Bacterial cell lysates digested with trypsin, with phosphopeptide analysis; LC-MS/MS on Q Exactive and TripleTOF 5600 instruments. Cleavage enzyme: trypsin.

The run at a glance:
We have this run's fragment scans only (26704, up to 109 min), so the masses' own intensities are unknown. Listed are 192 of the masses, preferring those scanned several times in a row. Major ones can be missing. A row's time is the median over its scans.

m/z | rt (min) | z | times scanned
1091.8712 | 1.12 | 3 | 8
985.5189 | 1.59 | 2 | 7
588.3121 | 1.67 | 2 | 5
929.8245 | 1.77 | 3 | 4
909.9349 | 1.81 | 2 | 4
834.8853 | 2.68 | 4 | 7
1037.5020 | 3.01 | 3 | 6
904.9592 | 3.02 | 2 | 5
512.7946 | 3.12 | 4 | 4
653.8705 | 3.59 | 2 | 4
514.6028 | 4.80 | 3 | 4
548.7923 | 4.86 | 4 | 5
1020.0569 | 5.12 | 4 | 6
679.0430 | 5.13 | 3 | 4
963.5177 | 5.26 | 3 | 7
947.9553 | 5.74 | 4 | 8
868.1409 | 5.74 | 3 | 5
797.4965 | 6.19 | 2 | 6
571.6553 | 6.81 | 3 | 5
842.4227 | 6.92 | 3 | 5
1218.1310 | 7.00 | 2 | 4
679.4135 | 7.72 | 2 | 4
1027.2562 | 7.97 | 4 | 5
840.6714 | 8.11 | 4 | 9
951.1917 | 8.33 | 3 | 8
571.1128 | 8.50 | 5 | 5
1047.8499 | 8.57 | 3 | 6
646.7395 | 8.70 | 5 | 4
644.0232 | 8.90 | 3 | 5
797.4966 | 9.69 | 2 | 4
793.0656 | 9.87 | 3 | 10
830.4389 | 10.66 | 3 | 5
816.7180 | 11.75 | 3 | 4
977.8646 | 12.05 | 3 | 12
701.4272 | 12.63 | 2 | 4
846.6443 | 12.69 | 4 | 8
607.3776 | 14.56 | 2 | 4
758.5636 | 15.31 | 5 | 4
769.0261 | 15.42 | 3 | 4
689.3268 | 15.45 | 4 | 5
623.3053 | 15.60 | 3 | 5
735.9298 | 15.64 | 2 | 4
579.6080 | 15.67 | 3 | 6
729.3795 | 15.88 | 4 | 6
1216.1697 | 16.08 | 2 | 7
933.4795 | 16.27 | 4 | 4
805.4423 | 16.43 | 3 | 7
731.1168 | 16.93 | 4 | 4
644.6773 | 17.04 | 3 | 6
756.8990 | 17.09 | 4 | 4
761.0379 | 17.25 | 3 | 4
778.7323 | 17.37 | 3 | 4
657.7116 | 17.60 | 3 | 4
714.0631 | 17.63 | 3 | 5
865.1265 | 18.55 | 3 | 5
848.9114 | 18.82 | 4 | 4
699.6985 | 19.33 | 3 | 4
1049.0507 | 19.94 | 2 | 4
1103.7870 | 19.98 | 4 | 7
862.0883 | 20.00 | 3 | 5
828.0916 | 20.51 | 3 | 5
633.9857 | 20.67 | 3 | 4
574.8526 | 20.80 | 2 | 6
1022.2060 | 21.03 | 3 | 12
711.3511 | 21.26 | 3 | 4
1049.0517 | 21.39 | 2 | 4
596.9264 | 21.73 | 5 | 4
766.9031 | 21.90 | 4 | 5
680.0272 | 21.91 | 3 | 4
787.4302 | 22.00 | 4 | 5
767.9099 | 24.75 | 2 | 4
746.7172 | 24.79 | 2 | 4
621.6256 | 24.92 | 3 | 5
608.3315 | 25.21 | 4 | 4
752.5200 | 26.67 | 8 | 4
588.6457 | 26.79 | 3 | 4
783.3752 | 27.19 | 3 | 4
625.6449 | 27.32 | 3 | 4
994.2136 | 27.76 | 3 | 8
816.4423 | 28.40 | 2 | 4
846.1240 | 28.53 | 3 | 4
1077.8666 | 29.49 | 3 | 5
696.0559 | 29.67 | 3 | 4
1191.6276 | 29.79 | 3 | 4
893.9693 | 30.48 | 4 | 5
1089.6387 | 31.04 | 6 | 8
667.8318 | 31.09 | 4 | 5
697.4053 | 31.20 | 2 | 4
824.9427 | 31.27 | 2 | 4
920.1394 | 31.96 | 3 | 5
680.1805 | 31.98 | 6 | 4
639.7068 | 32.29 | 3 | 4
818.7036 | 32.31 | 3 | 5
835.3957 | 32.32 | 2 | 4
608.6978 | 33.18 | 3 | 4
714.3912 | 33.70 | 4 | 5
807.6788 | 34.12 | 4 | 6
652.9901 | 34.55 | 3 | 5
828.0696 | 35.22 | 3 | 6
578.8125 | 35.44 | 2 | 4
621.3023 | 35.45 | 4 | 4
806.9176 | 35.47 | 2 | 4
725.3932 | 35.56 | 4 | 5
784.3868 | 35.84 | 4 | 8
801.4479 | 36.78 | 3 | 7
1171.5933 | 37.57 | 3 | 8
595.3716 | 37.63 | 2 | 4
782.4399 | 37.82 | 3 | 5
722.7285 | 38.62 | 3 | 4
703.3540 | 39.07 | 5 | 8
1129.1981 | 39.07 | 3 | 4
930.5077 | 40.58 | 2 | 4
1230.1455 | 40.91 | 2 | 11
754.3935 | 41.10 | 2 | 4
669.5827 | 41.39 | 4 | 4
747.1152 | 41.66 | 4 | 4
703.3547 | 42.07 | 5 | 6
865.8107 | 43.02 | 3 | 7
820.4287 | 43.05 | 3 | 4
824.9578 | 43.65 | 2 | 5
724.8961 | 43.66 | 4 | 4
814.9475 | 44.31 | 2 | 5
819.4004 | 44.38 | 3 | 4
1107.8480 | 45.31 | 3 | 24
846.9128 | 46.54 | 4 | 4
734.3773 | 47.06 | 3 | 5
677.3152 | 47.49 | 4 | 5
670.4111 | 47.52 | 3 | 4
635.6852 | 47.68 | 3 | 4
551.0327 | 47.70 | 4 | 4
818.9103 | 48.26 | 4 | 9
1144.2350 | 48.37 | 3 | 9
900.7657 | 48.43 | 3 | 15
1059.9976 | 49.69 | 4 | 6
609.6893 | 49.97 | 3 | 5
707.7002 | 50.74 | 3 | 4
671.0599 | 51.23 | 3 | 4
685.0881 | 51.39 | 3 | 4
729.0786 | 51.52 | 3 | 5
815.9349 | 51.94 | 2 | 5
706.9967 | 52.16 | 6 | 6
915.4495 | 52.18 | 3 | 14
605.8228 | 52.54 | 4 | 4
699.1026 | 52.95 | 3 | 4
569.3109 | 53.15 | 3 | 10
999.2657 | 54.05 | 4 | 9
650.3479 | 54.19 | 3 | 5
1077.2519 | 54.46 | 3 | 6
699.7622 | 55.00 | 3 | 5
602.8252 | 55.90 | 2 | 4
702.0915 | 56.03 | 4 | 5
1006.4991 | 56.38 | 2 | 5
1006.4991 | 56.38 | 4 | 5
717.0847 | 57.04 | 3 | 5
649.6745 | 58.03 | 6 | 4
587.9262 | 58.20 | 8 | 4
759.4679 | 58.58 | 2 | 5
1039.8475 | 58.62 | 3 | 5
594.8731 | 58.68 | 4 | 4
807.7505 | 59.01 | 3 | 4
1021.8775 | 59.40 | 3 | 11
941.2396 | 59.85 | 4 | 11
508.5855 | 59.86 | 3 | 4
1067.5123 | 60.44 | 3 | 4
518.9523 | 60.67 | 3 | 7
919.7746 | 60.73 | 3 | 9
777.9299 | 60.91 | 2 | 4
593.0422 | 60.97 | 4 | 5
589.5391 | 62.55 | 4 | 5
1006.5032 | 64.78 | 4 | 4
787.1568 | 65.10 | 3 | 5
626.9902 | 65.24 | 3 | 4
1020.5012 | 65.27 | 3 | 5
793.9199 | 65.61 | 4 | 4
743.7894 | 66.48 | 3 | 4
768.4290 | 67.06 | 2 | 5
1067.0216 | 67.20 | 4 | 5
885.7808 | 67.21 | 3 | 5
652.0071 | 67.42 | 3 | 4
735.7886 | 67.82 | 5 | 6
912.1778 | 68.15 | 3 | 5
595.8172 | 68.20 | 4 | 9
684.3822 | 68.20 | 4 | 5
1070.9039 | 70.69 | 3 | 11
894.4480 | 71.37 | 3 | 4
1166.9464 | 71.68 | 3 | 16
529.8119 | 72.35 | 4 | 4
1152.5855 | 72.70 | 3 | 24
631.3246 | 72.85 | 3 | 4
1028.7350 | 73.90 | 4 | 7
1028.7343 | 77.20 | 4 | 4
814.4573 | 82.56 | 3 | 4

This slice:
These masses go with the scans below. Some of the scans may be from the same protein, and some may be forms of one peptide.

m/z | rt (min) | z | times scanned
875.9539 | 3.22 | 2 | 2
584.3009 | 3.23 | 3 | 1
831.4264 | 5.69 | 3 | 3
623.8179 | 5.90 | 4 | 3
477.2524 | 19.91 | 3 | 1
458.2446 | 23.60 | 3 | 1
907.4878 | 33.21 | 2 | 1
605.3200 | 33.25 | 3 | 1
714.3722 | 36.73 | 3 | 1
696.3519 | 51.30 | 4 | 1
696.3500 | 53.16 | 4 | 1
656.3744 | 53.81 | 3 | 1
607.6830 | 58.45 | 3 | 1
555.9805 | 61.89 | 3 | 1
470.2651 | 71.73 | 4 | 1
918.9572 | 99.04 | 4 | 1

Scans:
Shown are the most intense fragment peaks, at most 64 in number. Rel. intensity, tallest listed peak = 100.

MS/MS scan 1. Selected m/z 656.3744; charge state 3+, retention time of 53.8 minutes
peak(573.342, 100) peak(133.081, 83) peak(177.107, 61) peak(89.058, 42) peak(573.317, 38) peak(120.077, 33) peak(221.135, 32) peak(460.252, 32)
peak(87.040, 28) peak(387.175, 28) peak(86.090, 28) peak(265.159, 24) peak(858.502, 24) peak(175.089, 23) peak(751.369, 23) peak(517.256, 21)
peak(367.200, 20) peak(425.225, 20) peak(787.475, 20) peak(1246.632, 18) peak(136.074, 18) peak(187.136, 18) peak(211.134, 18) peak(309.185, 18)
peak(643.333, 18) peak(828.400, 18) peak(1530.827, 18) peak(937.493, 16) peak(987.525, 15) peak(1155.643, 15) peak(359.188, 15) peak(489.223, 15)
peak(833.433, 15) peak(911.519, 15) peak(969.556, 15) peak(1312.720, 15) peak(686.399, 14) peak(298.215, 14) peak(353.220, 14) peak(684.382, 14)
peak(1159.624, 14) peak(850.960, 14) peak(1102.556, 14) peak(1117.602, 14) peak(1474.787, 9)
Proposed sequence: none found

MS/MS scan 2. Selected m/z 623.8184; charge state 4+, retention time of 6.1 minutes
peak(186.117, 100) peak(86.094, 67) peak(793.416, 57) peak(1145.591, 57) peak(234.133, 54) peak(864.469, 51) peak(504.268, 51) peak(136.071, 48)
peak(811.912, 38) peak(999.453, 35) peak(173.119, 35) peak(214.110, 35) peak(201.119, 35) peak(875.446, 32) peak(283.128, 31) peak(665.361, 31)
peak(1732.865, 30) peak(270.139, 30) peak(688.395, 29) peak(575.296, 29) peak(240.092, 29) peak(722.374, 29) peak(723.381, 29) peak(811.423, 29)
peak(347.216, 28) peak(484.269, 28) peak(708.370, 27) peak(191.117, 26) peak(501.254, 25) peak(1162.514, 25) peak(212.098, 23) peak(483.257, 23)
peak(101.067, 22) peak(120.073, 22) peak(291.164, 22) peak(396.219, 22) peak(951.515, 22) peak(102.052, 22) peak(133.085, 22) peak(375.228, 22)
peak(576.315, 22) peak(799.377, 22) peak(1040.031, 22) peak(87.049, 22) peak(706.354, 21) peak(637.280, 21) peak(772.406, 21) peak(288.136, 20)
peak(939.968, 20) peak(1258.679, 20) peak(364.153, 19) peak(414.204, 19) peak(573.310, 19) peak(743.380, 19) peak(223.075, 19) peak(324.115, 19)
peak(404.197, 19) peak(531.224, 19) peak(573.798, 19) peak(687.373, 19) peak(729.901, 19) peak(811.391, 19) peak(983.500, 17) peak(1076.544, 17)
Proposed sequence: NVSLSIEQYEKIHEAYQILSK - 90%
Protein: a variant or close relative of HopQ (hopQ, Q3KRW5)
Annotated peaks: 86.09 L/I immonium, 101.07 Q immonium, 102.05 E immonium, 136.07 Y immonium, 186.12 a2, 214.11 b2, 234.13 y2, 283.13 b3-18, 347.22 y3, 396.22 b4-18, 483.26 b5-18, 501.25 b5, 665.36 y11^2, 729.90 y12^2, 743.38 b7, 793.42 y20^3, 811.42 y13^2, 811.91 y13^2 isotope, 875.45 y14^2, 939.97 y15^2, 951.52 y8, 1040.03 y17^2, 1732.87 y14-17

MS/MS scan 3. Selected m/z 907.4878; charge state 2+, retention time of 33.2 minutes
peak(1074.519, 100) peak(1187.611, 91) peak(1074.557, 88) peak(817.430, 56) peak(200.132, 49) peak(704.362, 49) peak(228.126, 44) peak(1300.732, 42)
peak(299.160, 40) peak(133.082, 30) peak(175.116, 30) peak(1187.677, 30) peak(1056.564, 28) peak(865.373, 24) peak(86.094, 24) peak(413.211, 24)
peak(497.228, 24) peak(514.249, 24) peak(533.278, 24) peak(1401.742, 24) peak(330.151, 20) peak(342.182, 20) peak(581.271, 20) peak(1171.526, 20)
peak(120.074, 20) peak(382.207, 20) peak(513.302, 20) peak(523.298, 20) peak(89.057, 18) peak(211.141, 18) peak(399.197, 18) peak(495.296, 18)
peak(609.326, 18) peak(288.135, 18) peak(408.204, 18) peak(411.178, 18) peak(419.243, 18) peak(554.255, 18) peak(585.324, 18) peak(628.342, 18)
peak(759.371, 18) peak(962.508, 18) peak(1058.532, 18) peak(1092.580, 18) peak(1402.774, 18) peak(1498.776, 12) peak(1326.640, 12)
Proposed sequence: NLANTLIQELGNNPFR - 99%
Protein: a variant or close relative of HopQ (hopQ, Q3KRW5)
Annotated peaks: 86.09 L/I immonium, 175.12 y1, 200.13 a2, 228.13 b2, 299.16 b3, 399.20 int LGNN, 413.21 b4, 419.24 y3, 497.23 b5-17, 514.25 b5, 533.28 y4, 585.32 y10-18^2, 609.33 b6-18, 704.36 y6, 817.43 y7, 1056.56 y9-18, 1074.52 y9, 1092.58 b10-18, 1187.61 y10, 1300.73 y11, 1401.74 y12, 1498.78 y13-17

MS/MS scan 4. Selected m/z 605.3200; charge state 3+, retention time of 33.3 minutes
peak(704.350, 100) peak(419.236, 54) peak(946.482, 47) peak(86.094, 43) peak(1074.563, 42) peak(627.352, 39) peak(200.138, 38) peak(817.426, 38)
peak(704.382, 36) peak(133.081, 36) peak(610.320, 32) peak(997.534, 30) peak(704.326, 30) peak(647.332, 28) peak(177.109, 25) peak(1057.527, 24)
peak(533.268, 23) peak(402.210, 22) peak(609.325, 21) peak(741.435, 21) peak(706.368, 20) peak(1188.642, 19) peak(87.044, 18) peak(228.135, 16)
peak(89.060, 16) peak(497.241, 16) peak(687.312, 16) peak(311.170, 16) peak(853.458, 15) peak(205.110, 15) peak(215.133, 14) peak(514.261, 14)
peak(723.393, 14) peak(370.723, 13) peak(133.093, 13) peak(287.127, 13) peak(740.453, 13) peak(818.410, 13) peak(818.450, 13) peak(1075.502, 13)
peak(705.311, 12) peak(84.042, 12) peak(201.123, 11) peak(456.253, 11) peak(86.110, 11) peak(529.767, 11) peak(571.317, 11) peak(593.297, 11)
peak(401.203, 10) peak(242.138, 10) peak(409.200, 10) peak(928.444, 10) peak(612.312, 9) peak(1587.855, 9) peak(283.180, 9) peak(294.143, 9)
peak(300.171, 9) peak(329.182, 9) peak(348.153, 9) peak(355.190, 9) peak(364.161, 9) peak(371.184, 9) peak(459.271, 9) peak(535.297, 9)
Same neutral mass as scan 3, at another charge and at about the same time. Shared peaks include scan 3's b5, y3, y4, y6 and y7.
Proposed sequence: NLANTLIQELGNNPFR - 99%
Protein: a variant or close relative of HopQ (hopQ, Q3KRW5)
Annotated peaks: 84.04 E-18 immonium, 86.09 L/I immonium, 200.14 a2, 228.14 b2, 311.17 int NTL-18, 329.18 int NTL, 402.21 y3-17, 419.24 y3, 497.24 b5-17, 514.26 b5, 533.27 y4, 609.33 b6-18, 610.32 b6-17, 627.35 b6, 647.33 y5, 687.31 y6-17, 704.35 y6, 723.39 b7-17, 740.45 b7, 817.43 y7, 928.44 y8-18, 946.48 y8, 997.53 b9, 1057.53 y9-17, 1074.56 y9

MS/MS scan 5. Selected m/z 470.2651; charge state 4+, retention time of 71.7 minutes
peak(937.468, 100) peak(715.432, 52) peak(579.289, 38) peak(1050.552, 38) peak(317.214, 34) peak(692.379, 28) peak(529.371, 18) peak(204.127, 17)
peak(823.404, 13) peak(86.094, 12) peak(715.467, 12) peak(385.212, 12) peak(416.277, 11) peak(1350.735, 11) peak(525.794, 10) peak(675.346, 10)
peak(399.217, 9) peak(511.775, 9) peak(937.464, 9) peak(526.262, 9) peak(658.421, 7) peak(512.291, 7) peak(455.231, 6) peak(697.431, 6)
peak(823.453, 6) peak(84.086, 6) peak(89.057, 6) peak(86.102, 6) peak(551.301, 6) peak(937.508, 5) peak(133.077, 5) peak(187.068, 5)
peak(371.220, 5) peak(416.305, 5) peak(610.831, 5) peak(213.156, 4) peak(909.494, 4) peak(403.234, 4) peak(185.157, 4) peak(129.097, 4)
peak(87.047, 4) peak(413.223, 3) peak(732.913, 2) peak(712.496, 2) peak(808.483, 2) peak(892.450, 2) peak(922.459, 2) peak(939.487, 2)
Proposed sequence: RLDH(cam)LMNLIGELVLGK - 50%; or (cam)-RLDHLMNLIGELVLGK - 25%
Protein: Sensor histidine kinase CheAY (cheAY, O25153), if the peptide is right
Annotated peaks for the first candidate: 86.09 L/I immonium, 187.07 int GE, 204.13 y2, 213.16 int LV, 317.21 y3, 385.21 b3, 399.22 int GELV, 416.28 y4, 525.79 b8^2, 529.37 y5, 551.30 a4, 579.29 b4, 610.83 b10^2, 658.42 y6, 675.35 b11^2, 692.38 b5, 697.43 y7-18, 715.43 y7, 823.40 b6, 937.47 b7, 1050.55 b8

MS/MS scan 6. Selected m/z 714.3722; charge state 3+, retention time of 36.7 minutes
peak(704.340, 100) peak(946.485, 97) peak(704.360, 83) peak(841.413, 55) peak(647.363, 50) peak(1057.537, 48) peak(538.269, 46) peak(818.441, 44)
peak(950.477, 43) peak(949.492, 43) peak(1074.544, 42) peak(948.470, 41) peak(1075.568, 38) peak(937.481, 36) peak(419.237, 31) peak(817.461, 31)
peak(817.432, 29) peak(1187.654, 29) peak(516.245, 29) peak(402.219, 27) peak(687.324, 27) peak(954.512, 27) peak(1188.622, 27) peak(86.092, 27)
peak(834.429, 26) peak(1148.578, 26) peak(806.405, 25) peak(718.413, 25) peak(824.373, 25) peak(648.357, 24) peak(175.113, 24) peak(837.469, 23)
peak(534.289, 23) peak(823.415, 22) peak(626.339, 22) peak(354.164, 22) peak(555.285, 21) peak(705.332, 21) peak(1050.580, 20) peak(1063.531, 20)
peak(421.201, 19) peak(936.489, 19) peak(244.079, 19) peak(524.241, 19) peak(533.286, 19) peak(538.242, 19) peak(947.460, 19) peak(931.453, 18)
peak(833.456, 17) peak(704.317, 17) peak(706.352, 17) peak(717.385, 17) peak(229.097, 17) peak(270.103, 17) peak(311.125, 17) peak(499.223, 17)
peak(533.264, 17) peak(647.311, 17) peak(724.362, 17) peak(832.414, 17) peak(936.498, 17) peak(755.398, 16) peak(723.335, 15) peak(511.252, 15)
Relative to scan 3, this peptide measures about 327.13 Da heavier. The peaks in common include that scan's y1, y3, y4 and y7.
Proposed sequence: QAQNLANTLIQELGNNPFR - 99%
Protein: a variant or close relative of HopQ (hopQ, Q3KRW5)
Annotated peaks: 175.11 y1, 229.10 int NN, 311.13 b3-17, 402.22 y3-17, 419.24 y3, 516.25 y4-17, 533.29 y4, 538.27 b5-17, 555.29 b5, 626.34 b6, 647.31 y5, 687.32 y6-17, 704.34 y6, 705.33 y6 isotope, 723.34 b7-17, 817.43 y7, 823.42 b8-18, 824.37 b8-17, 841.41 b8, 936.49 b9-18, 937.48 b9-17, 946.49 y8, 954.51 b9, 1050.58 b10-17, 1057.54 y9-17, 1074.54 y9, 1187.65 y10

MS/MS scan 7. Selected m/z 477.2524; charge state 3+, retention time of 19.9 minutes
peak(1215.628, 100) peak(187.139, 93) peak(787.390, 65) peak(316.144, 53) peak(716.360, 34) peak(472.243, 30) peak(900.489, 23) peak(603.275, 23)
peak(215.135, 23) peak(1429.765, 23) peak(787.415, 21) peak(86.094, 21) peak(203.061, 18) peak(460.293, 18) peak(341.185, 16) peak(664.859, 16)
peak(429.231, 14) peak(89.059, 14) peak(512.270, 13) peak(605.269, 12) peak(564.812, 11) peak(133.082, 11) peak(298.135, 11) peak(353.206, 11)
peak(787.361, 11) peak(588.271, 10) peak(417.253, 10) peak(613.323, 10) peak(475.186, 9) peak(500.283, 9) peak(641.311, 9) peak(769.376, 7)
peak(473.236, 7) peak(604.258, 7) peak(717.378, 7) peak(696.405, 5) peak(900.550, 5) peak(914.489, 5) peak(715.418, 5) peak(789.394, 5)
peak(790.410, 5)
Proposed sequence: TLSDLIAIMMH(cam)K - 60%; or TLSDLIAIMMHK(cam) - 10%
Protein: a variant or close relative of Acetyl-coenzyme A carboxylase carboxyl transferase subunit beta (accD, A0AAE7TRG7), if the peptide is right
Annotated peaks for the first candidate: 86.09 L/I immonium, 187.14 a2, 215.14 b2, 341.19 y2, 429.23 int LSDL, 472.24 y3, 512.27 b5-18, 564.81 y9^2, 603.28 y4, 664.86 y11^2, 696.41 b7-18, 716.36 y5, 787.39 y6, 900.49 y7, 1215.63 y10, 1429.77 prec

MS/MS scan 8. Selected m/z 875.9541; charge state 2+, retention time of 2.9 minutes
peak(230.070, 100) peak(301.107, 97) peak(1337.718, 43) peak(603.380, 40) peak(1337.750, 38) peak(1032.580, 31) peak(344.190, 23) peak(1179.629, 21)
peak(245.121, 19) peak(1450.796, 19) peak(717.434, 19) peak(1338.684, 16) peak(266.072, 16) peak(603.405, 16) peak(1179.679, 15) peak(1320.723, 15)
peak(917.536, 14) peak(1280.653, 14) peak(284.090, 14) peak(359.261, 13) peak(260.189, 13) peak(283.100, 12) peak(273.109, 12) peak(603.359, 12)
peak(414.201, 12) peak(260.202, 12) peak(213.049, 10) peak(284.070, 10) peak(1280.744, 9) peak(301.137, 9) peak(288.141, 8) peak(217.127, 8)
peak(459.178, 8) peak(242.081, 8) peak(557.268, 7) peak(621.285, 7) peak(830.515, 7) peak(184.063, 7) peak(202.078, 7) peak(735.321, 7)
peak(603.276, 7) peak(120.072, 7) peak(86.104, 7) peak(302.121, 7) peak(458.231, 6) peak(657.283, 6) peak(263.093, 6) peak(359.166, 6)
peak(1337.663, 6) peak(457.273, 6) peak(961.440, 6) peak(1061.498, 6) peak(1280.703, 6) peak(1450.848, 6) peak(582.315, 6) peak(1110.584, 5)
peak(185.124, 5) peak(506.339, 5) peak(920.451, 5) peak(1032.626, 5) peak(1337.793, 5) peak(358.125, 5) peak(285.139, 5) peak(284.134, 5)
Proposed sequence: NDAIGTFDSLNPFVLK - 99%
Protein: a variant or close relative of ABC transporter substrate-binding protein (HG562_06145, A0AAE7PJI4)
Annotated peaks: 202.08 a2, 213.05 b2-17, 230.07 b2, 260.20 y2, 273.11 a3, 283.10 b3-18, 284.09 b3-17, 301.11 b3, 359.26 y3, 414.20 b4, 506.34 y4, 603.38 y5, 717.43 y6, 830.52 y7, 917.54 y8, 1032.58 y9, 1179.63 y10, 1280.70 y11, 1320.72 y12-17, 1337.72 y12, 1450.80 y13

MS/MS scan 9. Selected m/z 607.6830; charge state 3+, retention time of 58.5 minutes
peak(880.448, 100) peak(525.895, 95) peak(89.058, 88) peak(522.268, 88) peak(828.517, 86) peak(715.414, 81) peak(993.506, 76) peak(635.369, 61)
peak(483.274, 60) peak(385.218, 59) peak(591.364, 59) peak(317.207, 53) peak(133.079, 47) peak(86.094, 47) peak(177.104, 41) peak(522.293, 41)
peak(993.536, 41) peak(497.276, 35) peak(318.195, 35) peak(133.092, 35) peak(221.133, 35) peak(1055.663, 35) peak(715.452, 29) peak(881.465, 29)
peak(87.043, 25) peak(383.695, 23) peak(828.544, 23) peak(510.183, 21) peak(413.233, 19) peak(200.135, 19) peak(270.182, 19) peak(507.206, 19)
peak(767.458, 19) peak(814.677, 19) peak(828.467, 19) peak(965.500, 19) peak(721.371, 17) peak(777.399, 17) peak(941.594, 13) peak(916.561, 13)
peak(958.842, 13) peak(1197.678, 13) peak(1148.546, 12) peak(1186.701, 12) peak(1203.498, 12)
Proposed sequence: RLDHLMNLIGELVLGK - 99%
Protein: Sensor histidine kinase CheAY (cheAY, O25153)
Annotated peaks: 86.09 L/I immonium, 200.14 y4-17^2, 270.18 b2, 317.21 y3, 318.20 b5^2, 383.70 b6^2, 385.22 b3, 497.28 b8^2, 522.27 b4, 635.37 b5, 715.45 y7, 828.52 y8, 880.45 b7, 881.47 b7 isotope, 941.59 y9, 993.54 b8, 1055.66 y10, 1186.70 y11

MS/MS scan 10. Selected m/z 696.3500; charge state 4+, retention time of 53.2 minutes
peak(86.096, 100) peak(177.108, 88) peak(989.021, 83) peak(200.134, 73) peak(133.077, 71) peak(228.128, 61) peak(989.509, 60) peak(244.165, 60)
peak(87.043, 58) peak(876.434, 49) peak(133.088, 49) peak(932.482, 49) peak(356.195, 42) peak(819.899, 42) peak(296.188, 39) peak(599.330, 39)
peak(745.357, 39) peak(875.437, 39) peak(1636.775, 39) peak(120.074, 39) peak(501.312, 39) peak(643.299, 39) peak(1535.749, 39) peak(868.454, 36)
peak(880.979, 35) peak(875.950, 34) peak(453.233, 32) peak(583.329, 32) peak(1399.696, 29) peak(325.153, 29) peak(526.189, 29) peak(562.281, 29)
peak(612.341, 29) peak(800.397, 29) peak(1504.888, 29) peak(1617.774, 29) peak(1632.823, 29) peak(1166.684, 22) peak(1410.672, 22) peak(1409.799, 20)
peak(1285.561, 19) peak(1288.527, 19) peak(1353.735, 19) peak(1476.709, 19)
Proposed sequence: GSSSFLNLNILTHLTH(cam)NMEDVLNR - 30%; or GSSSFLNLNILTHLTHNM(cam)EDVLNR - 5%
Protein: Sensor histidine kinase CheAY (cheAY, O25153), if the peptide is right
Annotated peaks for the first candidate: 86.10 L/I immonium, 501.31 y4, 599.33 y5-17, 643.30 y10^2, 745.36 y6, 875.44 y14^2, 875.95 y14^2 isotope, 876.43 y7, 989.02 y16^2, 989.51 y16^2 isotope, 1285.56 y10, 1535.75 y12, 1636.78 y13

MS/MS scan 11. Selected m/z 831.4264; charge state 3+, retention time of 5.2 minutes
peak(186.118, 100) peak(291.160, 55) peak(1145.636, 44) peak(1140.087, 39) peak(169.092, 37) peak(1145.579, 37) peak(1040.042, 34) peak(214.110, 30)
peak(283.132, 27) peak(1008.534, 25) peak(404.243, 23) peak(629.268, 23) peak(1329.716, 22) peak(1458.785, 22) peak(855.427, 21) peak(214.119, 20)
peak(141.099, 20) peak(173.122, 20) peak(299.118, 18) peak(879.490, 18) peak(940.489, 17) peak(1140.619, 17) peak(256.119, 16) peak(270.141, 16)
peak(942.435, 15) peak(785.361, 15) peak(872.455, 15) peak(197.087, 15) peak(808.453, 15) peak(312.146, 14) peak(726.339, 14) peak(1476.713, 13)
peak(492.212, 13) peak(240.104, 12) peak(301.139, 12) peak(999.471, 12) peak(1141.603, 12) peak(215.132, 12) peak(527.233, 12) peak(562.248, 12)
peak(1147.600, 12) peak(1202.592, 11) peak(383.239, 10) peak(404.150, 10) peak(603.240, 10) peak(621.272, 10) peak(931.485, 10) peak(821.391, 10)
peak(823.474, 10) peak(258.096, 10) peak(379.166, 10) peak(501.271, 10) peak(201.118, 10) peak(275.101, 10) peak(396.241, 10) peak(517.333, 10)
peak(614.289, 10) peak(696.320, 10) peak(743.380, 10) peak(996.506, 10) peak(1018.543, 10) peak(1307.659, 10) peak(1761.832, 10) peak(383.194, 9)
Proposed sequence: NVSLSIEQYEKIHEAYQILSK - 90%
Protein: a variant or close relative of HopQ (hopQ, Q3KRW5)
Annotated peaks: 186.12 a2, 197.09 b2-17, 214.12 b2, 283.13 b3-18, 301.14 b3, 501.27 b5, 726.34 b7-17, 743.38 b7, 931.49 y15-17^2, 996.51 y16^2, 1040.04 y17^2, 1140.09 y19^2, 1145.58 b10-18, 1329.72 y11, 1458.79 y12

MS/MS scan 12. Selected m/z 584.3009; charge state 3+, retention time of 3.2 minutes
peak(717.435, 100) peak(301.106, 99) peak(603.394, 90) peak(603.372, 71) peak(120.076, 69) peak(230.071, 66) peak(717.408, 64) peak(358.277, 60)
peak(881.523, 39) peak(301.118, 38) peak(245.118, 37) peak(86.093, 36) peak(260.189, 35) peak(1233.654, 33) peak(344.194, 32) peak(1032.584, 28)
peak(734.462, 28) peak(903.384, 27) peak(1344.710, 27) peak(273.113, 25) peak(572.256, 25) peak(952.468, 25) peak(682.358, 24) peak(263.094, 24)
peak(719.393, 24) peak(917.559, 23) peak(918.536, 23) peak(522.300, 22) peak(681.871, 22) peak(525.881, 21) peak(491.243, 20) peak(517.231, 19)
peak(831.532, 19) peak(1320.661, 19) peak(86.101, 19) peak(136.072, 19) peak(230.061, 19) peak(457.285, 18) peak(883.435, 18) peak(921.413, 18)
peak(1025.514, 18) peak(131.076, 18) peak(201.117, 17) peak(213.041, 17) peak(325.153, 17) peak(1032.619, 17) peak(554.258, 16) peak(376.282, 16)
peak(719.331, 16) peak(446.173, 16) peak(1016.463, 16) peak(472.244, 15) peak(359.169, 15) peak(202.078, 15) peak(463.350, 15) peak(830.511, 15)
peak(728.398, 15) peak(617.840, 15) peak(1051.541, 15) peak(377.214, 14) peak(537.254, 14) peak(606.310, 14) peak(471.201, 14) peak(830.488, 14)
The same neutral mass as scan 8, at another charge and at about the same time. Shared peaks include that scan's b2, y5, y6, y7 and y9.
Proposed sequence: NDAIGTFDSLNPFVLK - 99%
Protein: a variant or close relative of ABC transporter substrate-binding protein (HG562_06145, A0AAE7PJI4)
Annotated peaks: 202.08 a2, 230.07 b2, 260.19 y2, 273.11 a3, 301.12 b3, 344.19 int PFV, 359.17 int NPF, 457.29 int PFVL, 471.20 b5, 554.26 b6-18, 572.26 b6, 603.39 y5, 717.41 y13-17^2, 717.44 y6, 719.33 b7, 830.51 y7, 903.38 b9-18, 917.56 y8, 921.41 b9, 1016.46 b10-18, 1032.58 y9, 1320.66 y12-17

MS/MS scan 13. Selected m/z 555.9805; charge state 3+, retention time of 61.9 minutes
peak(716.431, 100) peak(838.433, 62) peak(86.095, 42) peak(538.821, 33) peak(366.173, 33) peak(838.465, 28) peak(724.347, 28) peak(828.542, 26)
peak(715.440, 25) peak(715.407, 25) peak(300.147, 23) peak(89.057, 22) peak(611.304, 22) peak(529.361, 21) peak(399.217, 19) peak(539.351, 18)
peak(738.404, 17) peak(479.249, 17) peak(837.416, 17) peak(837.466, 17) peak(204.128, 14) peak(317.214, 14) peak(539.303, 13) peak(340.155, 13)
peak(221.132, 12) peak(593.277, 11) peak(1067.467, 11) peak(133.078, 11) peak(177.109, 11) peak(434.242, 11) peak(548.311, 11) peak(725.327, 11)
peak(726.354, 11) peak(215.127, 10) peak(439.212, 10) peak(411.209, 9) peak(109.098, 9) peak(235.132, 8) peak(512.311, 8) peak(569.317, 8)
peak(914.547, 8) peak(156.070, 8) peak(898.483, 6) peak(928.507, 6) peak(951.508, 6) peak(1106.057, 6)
Proposed sequence: LDHLMNLIGELVLGK via the M+1 peak - 45%; or LDHLMN(deam)LIGELVLGK - 40%
Protein: Sensor histidine kinase CheAY (cheAY, O25153)
Annotated peaks for the first candidate: 86.10 L/I immonium, 204.13 y2, 300.15 int IGE, 317.21 y3, 366.17 b3, 399.22 int GELV, 479.25 b4, 529.36 y5, 715.44 y7, 716.43 y7 isotope, 724.35 b6, 828.54 y8, 837.42 b7, 838.43 b7 isotope

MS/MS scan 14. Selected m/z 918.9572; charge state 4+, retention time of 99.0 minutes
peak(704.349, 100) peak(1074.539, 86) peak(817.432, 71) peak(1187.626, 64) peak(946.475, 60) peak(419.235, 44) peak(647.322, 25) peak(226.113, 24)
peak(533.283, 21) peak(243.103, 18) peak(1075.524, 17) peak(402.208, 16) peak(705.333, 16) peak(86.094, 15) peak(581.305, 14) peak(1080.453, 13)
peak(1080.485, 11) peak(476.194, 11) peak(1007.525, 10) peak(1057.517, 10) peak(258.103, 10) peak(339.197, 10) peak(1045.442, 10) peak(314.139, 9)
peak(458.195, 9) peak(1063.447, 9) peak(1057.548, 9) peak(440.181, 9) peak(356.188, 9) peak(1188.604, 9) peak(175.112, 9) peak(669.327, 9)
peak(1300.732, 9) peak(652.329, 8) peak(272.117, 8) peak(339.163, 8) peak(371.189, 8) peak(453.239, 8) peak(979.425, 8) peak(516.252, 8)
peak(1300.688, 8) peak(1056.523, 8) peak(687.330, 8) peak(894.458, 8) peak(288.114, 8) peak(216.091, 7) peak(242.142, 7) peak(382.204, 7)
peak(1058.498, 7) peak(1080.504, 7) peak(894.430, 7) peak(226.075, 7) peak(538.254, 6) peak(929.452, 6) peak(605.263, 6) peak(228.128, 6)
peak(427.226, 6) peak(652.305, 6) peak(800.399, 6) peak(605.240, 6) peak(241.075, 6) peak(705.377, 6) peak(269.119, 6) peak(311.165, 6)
Compared with scan 6, the neutral mass is about 1531.70 Da heavier. Recurring here: that scan's y1, y3, y4, y5, y6, y7, y8 and y9.
Proposed sequence: TSTADFNNQTPQINQAQNLANTLIQELGNNPFR - 90%
Protein: a variant or close relative of HopQ (hopQ, Q3KRW5)
Annotated peaks: 86.09 L/I immonium, 175.11 y1, 272.12 b3-18, 288.11 int TAD, 339.20 int PQI, 356.19 int QIN, 371.19 int IQE, 402.21 y3-17, 419.24 y3, 427.23 int INQA, 453.24 int PQIN, 458.20 b5-18, 476.19 b5, 516.25 y4-17, 533.28 y4, 581.31 int PQINQ, 605.26 b6-18, 647.32 y5, 687.33 y6-17, 704.35 y6, 800.40 y7-17, 817.43 y7, 929.45 y8-17, 946.48 y8, 979.43 b9, 1056.52 y9-18, 1057.52 y9-17, 1063.45 b10-17, 1074.54 y9, 1075.52 y9 isotope, 1080.45 b10, 1187.63 y10, 1300.69 y11

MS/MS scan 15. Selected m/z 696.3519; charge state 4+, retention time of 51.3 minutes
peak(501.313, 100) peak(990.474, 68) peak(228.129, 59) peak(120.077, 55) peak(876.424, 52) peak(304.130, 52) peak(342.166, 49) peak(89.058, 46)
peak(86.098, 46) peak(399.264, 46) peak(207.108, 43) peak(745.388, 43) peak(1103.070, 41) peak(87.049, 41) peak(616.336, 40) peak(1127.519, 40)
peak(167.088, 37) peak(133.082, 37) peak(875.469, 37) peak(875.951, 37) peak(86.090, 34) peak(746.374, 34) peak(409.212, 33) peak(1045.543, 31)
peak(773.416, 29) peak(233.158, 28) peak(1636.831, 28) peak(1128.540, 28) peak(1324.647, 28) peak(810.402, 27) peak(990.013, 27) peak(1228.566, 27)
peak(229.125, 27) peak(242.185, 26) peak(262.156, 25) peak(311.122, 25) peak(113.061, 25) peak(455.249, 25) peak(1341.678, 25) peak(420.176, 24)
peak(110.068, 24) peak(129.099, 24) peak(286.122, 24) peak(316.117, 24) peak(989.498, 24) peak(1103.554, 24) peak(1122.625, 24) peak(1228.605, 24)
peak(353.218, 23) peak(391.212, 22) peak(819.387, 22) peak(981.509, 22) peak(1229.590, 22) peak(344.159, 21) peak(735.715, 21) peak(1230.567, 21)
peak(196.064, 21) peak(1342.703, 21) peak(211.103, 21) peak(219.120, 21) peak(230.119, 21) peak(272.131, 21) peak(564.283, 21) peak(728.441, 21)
Proposed sequence: GSSSFLNLNILTH(cam)LTHNMEDVLNR - 35%
Protein: Sensor histidine kinase CheAY (cheAY, O25153), if the peptide is right
Annotated peaks: 86.10 L/I immonium, 272.13 y2-17, 501.31 y4, 564.28 y9^2, 616.34 y5, 745.39 y6, 810.40 y13-17^2, 875.47 y14^2, 876.42 y7, 990.47 y8, 1045.54 y17^2, 1127.52 y9, 1128.54 y9 isotope, 1228.57 y10, 1324.65 y11-17, 1341.68 y11, 1342.70 y11 isotope, 1636.83 y13

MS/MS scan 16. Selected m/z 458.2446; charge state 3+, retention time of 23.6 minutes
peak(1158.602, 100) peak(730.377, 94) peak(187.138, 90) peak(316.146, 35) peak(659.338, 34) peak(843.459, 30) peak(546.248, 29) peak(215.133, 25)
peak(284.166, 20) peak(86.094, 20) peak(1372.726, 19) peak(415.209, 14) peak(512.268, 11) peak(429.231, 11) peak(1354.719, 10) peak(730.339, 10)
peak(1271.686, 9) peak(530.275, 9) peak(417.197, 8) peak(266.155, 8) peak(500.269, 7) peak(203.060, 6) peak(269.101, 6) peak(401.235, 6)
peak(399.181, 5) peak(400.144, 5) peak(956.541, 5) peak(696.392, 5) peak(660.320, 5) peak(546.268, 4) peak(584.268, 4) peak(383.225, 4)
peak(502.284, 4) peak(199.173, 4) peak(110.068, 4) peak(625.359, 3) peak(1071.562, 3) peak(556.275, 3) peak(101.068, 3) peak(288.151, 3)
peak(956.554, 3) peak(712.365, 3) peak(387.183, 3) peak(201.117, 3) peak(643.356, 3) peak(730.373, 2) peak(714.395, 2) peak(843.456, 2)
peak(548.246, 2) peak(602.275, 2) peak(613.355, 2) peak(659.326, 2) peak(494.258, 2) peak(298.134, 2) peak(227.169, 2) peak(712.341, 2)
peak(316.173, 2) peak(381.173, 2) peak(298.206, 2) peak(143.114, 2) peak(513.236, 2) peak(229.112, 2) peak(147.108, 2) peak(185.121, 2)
Proposed sequence: TLSDLIAIMMHK - 99%
Protein: a variant or close relative of Acetyl-coenzyme A carboxylase carboxyl transferase subunit beta (accD, A0AAE7TRG7)
Annotated peaks: 86.09 L/I immonium, 110.07 H immonium, 147.11 y1, 187.14 a2, 215.13 b2, 229.11 int DL, 266.16 y2-18, 269.10 int MH, 284.17 y2, 298.13 int LSD-18, 298.21 int LIA, 316.15 int LSD, 399.18 b4-18, 400.14 int MMH, 415.21 y3, 417.20 b4, 429.23 int LSDL, 502.28 a5, 512.27 b5-18, 530.28 b5, 546.25 y4, 625.36 b6-18, 643.36 b6, 659.34 y5, 696.39 b7-18, 714.40 b7, 730.37 y6, 843.46 y7, 956.54 y8, 1071.56 y9, 1158.60 y10, 1271.69 y11, 1372.73 prec

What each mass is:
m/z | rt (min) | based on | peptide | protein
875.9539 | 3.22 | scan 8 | NDAIGTFDSLNPFVLK | a variant or close relative of ABC transporter substrate-binding protein (A0AAE7PJI4)
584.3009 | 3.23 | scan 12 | NDAIGTFDSLNPFVLK | a variant or close relative of ABC transporter substrate-binding protein (A0AAE7PJI4)
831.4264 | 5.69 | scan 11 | NVSLSIEQYEKIHEAYQILSK | a variant or close relative of hopQ
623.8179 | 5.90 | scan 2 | NVSLSIEQYEKIHEAYQILSK | a variant or close relative of hopQ
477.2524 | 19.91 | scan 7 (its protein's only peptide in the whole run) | TLSDLIAIMMH(cam)K (uncertain) | a variant or close relative of accD, if the peptide is right (rests on one peptide)
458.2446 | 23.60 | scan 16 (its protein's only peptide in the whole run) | TLSDLIAIMMHK | a variant or close relative of accD (rests on one peptide)
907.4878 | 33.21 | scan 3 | NLANTLIQELGNNPFR | a variant or close relative of hopQ
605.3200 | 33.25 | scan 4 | NLANTLIQELGNNPFR | a variant or close relative of hopQ
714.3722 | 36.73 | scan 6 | QAQNLANTLIQELGNNPFR | a variant or close relative of hopQ
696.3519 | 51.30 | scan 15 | GSSSFLNLNILTH(cam)LTHNMEDVLNR (only a guess) | cheAY, if the peptide is right
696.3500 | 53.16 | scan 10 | GSSSFLNLNILTHLTH(cam)NMEDVLNR (only a guess) | cheAY, if the peptide is right
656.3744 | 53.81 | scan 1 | unlabelled | -
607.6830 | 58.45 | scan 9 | RLDHLMNLIGELVLGK | cheAY
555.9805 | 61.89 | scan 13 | LDHLMNLIGELVLGK via the M+1 peak (uncertain) | cheAY
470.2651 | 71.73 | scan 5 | RLDH(cam)LMNLIGELVLGK (only a guess) | cheAY, if the peptide is right
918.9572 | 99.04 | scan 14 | TSTADFNNQTPQINQAQNLANTLIQELGNNPFR | a variant or close relative of hopQ

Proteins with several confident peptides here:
- Scans 2, 3, 4, 6, 11 and 14: 4 peptides of HopQ (hopQ, Q3KRW5) or of its close relatives.
- Scans 9 and 13: 2 peptides of Sensor histidine kinase CheAY (cheAY, O25153). These scans cover residues 270-285 of its 803 residues. Scans 5, 10 and 15 may belong here too.